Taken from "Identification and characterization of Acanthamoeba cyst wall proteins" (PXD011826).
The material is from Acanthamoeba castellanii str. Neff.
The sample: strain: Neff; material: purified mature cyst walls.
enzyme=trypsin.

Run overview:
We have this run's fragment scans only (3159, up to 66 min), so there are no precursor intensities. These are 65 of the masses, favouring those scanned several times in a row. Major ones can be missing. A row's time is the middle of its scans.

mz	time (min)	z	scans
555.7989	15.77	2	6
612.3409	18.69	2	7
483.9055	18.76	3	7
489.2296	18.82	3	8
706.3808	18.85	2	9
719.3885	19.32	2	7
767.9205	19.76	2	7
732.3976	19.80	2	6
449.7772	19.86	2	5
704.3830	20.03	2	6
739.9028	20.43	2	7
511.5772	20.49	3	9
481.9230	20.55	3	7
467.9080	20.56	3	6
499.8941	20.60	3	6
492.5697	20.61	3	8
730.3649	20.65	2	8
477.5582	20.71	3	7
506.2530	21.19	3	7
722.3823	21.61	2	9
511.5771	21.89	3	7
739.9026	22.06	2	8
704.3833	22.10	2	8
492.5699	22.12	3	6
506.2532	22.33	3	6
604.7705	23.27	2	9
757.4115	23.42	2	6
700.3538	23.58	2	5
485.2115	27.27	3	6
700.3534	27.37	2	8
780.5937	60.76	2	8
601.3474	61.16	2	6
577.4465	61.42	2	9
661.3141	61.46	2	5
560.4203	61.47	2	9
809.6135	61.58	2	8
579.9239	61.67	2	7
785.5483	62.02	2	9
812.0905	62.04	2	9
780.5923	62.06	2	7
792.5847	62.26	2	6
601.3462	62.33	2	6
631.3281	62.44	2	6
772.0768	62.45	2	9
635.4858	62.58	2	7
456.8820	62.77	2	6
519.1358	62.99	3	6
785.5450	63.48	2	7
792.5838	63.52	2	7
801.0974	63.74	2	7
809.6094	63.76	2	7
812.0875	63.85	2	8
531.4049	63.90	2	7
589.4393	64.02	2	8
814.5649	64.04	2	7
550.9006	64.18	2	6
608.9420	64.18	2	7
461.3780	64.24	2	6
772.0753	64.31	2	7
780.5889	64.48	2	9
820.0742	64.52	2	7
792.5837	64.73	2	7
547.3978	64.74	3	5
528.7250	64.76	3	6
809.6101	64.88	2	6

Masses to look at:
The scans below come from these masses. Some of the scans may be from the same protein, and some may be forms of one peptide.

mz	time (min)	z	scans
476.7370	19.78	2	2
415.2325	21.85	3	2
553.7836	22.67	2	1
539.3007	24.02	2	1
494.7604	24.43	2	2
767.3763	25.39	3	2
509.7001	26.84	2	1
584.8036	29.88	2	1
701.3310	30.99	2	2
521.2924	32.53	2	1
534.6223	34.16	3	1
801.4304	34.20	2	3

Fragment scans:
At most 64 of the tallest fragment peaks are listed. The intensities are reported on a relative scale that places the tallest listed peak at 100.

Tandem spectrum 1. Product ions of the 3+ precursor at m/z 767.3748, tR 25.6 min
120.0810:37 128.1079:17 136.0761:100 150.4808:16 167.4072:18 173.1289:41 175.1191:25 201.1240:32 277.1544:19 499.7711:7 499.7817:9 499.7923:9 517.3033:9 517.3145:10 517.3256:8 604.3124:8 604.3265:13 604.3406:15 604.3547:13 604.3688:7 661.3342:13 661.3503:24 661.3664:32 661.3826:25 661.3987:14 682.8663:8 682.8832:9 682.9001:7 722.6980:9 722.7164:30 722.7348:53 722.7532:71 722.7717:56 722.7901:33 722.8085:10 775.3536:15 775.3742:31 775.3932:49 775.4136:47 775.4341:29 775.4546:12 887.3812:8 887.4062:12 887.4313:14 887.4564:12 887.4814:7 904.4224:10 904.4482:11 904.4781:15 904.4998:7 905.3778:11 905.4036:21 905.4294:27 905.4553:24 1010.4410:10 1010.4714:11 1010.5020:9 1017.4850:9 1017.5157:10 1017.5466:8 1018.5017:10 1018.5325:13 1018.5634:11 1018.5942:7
Call: VTN[Deamidated]SGADKGAAFYLENGSGTIAR - 0.75 / VTNSGADKGAAFYLEN[Deamidated]GSGTIAR - 0.10
Source protein: Polymorphic outer membrane protein (ACA1_068630, L8HCK8)
Fragment assignments for the leading candidate: 136.0761: immonium Y, 775.4136: y8, 173.1289: a2, 120.0810: immonium F, 201.1240: b2, 661.3664: y7, 175.1191: y1, 604.3406: y6, 887.4313: y9-NH3, 904.4482: y9, 517.3145: y5, 1017.5466: y10

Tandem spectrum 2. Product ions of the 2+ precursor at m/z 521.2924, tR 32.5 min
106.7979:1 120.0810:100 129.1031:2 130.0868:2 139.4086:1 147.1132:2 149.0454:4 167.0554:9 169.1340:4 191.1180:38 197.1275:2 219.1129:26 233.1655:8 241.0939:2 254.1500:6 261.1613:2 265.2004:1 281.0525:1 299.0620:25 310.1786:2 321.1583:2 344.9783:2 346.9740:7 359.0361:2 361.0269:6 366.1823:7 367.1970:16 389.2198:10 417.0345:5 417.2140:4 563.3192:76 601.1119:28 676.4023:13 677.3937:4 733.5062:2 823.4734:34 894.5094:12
Call: FAFLPVGYK - 0.98
Source protein: Inner membrane component domain-containing protein (ACA1_289930, L8HJ72)
Fragment assignments: 120.0810: immonium F, 563.3192: y5, 191.1180: a2, 823.4734: y7, 219.1129: b2, 367.1970: y3, 676.4023: y6, 894.5094: y8, 233.1655: internal FL-CO, 366.1823: b3, 254.1500: internal PVG, 417.2140: internal PVGY, 169.1340: internal PV-CO, 197.1275: internal PV, 147.1132: y1, 130.0868: y1-NH3, 261.1613: internal FL, 310.1786: y2, 129.1031: y1-H2O

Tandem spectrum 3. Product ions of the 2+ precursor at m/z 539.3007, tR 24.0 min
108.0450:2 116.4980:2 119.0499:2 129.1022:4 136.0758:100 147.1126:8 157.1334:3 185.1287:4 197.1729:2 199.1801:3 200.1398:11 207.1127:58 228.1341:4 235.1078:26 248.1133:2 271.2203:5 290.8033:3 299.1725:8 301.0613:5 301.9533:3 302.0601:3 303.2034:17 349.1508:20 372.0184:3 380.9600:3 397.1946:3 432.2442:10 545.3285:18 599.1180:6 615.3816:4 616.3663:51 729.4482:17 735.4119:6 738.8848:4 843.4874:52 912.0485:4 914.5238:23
Call: YANIALQ[Deamidated]GVK - 0.99
Source protein: Polymorphic outer membrane protein (ACA1_068630, L8HCK8)
Fragment assignments: 136.0758: immonium Y, 207.1127: a2, 843.4874: y8, 616.3663: y6, 235.1078: b2, 914.5238: y9, 349.1508: b3, 545.3285: y5, 303.2034: y3, 729.4482: y7, 200.1398: internal NI-CO, 432.2442: y4, 299.1725: internal ANI, 147.1126: y1, 228.1341: internal NI, 129.1022: y1-H2O, 185.1287: internal IA, 157.1334: internal IA-CO

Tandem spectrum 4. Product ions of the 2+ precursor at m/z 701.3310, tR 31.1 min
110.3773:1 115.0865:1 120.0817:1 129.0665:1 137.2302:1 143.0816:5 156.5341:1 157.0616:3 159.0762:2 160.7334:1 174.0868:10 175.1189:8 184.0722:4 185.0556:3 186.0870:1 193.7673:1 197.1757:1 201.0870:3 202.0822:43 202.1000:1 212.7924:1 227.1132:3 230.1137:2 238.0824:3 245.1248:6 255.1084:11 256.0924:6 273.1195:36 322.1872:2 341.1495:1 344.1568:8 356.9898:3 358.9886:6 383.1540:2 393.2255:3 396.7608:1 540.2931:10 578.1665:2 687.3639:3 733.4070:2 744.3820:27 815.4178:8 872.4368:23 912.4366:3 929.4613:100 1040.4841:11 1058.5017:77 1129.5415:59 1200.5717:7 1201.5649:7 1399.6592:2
Call: NSAAEGGAGFFAFR - 0.99
Source protein: Right handed beta helix domain-containing protein (ACA1_153260, L8HFV3)
Fragment assignments: 929.4613: y9, 1058.5017: y10, 1129.5415: y11, 202.0822: b2, 273.1195: b3, 744.3820: y6, 872.4368: y8, 255.1084: b3-H2O, 174.0868: a2, 540.2931: y4, 175.1189: y1, 815.4178: y7, 344.1568: b4, 1201.5649: y12 13C, 1200.5717: y12, 245.1248: a3, 256.0924: b3-NH3, 143.0816: internal AA, 184.0722: b2-H2O, 393.2255: y3, 687.3639: y5, 185.0556: b2-NH3, 912.4366: y9-NH3, 201.0870: internal AE, 322.1872: y2, 230.1137: internal SAA, 159.0762: internal SA, 120.0817: immonium F, 186.0870: internal GGA, 115.0865: internal AA-CO, 129.0665: internal GA

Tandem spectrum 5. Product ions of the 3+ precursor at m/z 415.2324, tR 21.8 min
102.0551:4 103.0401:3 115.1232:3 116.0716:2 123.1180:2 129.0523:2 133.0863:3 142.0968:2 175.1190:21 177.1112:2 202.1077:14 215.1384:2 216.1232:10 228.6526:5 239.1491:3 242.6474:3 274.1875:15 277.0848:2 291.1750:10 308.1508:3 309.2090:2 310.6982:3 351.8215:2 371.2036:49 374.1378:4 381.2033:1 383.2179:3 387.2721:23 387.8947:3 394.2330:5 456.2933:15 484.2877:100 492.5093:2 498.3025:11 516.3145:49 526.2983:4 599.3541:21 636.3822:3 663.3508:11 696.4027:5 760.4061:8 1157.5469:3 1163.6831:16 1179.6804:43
Call: VRDLPM[Oxidation]ELVR - 0.98
Source protein: Twinarginine translocation pathway protein, putative (ACA1_068450, L8HFQ2)
Fragment assignments: 484.2877: b4, 371.2036: b3, 516.3145: y4, 387.2721: y3, 175.1190: y1, 599.3541: y5-CH4SO, 274.1875: y2, 456.2933: a4, 498.3025: y4-H2O, 663.3508: y5, 291.1750: b5++, 760.4061: y6, 696.4027: y6-CH4SO, 374.1378: internal PM[Oxidation]E, 102.0551: immonium E, 242.6474: b4++, 239.1491: b2-NH3, 277.0848: internal M[Oxidation]E

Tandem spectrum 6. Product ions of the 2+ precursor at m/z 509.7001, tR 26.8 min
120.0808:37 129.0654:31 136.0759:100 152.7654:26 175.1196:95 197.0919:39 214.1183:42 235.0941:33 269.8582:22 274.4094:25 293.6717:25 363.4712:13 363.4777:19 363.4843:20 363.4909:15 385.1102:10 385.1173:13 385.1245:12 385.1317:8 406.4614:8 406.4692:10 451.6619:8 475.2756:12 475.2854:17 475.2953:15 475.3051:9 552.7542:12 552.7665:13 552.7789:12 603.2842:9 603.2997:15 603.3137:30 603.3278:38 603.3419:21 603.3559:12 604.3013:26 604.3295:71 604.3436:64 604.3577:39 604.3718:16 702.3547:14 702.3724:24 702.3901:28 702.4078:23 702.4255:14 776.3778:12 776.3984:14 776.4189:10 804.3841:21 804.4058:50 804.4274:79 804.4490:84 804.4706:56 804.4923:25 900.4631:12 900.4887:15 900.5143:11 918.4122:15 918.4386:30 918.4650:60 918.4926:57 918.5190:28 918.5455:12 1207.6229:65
Call: none found

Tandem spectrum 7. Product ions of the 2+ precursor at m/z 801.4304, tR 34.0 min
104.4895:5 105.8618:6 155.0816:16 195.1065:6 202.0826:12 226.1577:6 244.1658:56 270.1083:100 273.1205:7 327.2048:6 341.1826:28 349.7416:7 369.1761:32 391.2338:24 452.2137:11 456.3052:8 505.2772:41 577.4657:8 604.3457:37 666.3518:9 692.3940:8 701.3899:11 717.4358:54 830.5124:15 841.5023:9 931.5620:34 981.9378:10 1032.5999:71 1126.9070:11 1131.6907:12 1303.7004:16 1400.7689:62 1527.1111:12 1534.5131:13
Call: SNPGDVTTILVNFPK - 0.99
Source protein: Twinarginine translocation pathway protein, putative (ACA1_068450, L8HFQ2)
Fragment assignments: 270.1083: internal PGD, 1032.5999: y9, 1400.7689: y13, 244.1658: y2, 717.4358: y6, 505.2772: y4, 604.3457: y5, 931.5620: y8, 369.1761: internal PGDV, 391.2338: y3, 155.0816: internal PG, 830.5124: y7, 202.0826: b2, 327.2048: internal LVN

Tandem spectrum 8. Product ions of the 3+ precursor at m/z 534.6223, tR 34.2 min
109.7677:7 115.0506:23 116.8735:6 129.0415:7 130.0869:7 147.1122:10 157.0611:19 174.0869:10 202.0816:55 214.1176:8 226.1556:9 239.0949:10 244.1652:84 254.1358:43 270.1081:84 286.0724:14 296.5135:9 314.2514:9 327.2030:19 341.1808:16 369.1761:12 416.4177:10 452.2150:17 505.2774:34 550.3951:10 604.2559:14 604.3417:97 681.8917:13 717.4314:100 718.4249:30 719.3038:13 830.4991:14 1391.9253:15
Same neutral mass as scan 7, at another charge and at about the same time. The peaks in common include scan 7's b2, y2, y4, y5, y6 and y7.
Call: SNPGDVTTILVNFPK - 0.99
Source protein: Twinarginine translocation pathway protein, putative (ACA1_068450, L8HFQ2)
Fragment assignments: 717.4314: y6, 604.3417: y5, 244.1652: y2, 270.1081: internal PGD, 202.0816: b2, 505.2774: y4, 327.2030: internal LVN, 830.4991: y7, 369.1761: internal PGDV, 174.0869: a2, 147.1122: y1, 226.1556: y2-H2O, 214.1176: internal VN, 130.0869: y1-NH3

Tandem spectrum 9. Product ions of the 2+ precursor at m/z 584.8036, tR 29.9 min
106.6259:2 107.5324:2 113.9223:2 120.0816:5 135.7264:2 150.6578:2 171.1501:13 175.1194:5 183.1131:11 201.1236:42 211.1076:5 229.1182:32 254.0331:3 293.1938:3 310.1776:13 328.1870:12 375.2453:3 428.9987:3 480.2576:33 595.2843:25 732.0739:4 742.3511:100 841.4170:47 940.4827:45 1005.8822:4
Call: EVVVFDSAFR - 0.98
Source protein: TIGR03118 family protein (ACA1_208490, L8H0S6)
Fragment assignments: 742.3511: y6, 841.4170: y7, 940.4827: y8, 201.1236: a2, 480.2576: y4, 229.1182: b2, 595.2843: y5, 310.1776: b3-H2O, 328.1870: b3, 175.1194: y1, 120.0816: immonium F, 211.1076: b2-H2O

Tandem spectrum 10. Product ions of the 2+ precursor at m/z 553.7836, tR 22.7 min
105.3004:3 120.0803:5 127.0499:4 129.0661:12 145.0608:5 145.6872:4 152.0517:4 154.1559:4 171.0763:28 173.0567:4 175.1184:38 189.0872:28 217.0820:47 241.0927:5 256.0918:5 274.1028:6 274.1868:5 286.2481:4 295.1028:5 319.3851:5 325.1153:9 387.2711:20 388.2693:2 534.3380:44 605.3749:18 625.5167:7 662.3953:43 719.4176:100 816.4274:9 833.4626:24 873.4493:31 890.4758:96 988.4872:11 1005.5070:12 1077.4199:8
Call: TDGNGGAFLVR - 0.99
Source protein: Right handed beta helix domain-containing protein (ACA1_153260, L8HFV3)
Fragment assignments: 719.4176: y7, 890.4758: y9, 217.0820: b2, 534.3380: y4, 662.3953: y6, 175.1184: y1, 873.4493: y9-NH3, 189.0872: a2, 833.4626: y8, 387.2711: y3, 605.3749: y5, 129.0661: internal GA, 1005.5070: y10, 988.4872: y10-NH3, 816.4274: y8-NH3, 274.1028: b3, 145.0608: internal DG-CO, 256.0918: b3-H2O, 274.1868: y2, 120.0803: immonium F, 173.0567: internal DG

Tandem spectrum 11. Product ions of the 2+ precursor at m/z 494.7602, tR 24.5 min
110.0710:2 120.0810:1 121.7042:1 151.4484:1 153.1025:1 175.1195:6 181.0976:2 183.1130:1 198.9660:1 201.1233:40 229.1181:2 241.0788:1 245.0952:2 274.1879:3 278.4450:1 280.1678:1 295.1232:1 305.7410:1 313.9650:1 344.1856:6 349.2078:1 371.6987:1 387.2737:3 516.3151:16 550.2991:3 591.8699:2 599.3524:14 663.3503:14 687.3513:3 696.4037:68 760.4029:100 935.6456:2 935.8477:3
Compared with scan 5, the neutral mass is about 255.17 Da lighter. The peaks in common include scan 5's y1, y2, y3, y4, y5 and y6. Shifted by that mass: scan 5's b4 to 229.1181 (b2 here).
Call: DLPM[Oxidation]ELVR - 0.95
Source protein: Twinarginine translocation pathway protein, putative (ACA1_068450, L8HFQ2)
Fragment assignments: 760.4029: y6, 696.4037: y6-CH4SO, 201.1233: a2, 516.3151: y4, 599.3524: y5-CH4SO, 663.3503: y5, 175.1195: y1, 274.1879: y2, 387.2737: y3, 245.0952: internal PM[Oxidation], 229.1181: b2, 371.6987: y6-H2O++

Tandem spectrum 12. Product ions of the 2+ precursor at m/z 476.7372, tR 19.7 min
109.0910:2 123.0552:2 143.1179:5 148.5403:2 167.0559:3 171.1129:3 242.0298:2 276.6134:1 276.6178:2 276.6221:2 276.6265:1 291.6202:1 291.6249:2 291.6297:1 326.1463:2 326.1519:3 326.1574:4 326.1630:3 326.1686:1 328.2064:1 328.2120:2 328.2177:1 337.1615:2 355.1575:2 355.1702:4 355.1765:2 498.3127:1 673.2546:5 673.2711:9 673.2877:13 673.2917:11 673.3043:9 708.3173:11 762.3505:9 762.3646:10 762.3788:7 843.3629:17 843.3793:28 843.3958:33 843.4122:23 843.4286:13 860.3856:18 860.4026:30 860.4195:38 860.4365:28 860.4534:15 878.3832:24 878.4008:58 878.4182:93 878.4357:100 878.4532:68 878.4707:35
Call: unidentified

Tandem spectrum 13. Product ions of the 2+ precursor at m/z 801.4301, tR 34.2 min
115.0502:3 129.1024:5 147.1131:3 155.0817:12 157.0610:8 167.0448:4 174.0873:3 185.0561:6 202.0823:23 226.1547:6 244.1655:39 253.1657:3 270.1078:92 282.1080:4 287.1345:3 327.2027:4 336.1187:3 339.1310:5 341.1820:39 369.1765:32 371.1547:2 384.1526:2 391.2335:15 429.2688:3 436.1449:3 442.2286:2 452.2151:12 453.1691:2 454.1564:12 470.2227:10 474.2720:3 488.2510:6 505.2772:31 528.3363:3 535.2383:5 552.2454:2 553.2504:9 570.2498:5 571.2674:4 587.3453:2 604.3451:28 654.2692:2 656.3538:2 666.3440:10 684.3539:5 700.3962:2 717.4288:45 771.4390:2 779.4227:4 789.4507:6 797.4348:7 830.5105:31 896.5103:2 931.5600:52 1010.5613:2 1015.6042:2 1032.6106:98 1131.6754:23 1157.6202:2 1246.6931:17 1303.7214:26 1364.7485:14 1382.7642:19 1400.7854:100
The same neutral mass as scan 8, in a different charge state and at about the same time. Shared peaks include scan 8's b2, y1, y2, y4, y5, y6 and y7.
Call: SNPGDVTTILVNFPK - 0.99
Source protein: Twinarginine translocation pathway protein, putative (ACA1_068450, L8HFQ2)
Fragment assignments: 1400.7854: y13, 1032.6106: y9, 270.1078: internal PGD, 931.5600: y8, 717.4288: y6, 244.1655: y2, 369.1765: internal PGDV, 830.5105: y7, 505.2772: y4, 604.3451: y5, 1303.7214: y12, 1131.6754: y10, 202.0823: b2, 1382.7642: y13-H2O, 1246.6931: y11, 391.2335: y3, 155.0817: internal PG, 454.1564: b5-NH3, 470.2227: internal PGDVT, 185.0561: b2-NH3, 226.1547: y2-H2O, 488.2510: y4-NH3, 570.2498: b6, 339.1310: b4-NH3, 129.1024: y1-H2O, 282.1080: b3-NH3, 327.2027: internal LVN, 571.2674: internal PGDVTT, 474.2720: internal LVNF, 429.2688: internal TTIL, 147.1131: y1, 174.0873: a2, 552.2454: b6-H2O, 700.3962: y6-NH3, 453.1691: b5-H2O, 654.2692: b7-NH3, 384.1526: internal NPGD

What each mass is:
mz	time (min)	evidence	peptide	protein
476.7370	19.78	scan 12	unassigned	-
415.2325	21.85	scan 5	VRDLPM[Oxidation]ELVR	Twinarginine translocation pathway protein, putative (L8HFQ2)
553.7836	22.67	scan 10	TDGNGGAFLVR	Right handed beta helix domain-containing protein (L8HFV3)
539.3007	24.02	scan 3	YANIALQ[Deamidated]GVK	Polymorphic outer membrane protein (L8HCK8)
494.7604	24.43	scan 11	DLPM[Oxidation]ELVR	Twinarginine translocation pathway protein, putative (L8HFQ2)
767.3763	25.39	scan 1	VTN[Deamidated]SGADKGAAFYLENGSGTIAR (uncertain)	Polymorphic outer membrane protein (L8HCK8)
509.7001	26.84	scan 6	unassigned	-
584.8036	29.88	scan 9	EVVVFDSAFR	TIGR03118 family protein (L8H0S6)
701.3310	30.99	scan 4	NSAAEGGAGFFAFR	Right handed beta helix domain-containing protein (L8HFV3)
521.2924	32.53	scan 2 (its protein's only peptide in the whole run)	FAFLPVGYK	Inner membrane component domain-containing protein (L8HJ72) (rests on one peptide)
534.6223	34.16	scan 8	SNPGDVTTILVNFPK	Twinarginine translocation pathway protein, putative (L8HFQ2)
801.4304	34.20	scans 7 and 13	SNPGDVTTILVNFPK	Twinarginine translocation pathway protein, putative (L8HFQ2)

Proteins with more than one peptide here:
- Scans 1 and 3: 2 peptides of Polymorphic outer membrane protein (ACA1_068630, L8HCK8). These scans cover residues 141-173 of its 242 residues.
- Scans 4 and 10: 2 peptides of Right handed beta helix domain-containing protein (ACA1_153260, L8HFV3). These scans cover residues 132-142 and 181-194 of its 245 residues.
- Scans 5, 7, 8, 11 and 13: 3 peptides of Twinarginine translocation pathway protein, putative (ACA1_068450, L8HFQ2). These scans cover residues 390-399 and 493-507 of its 588 residues.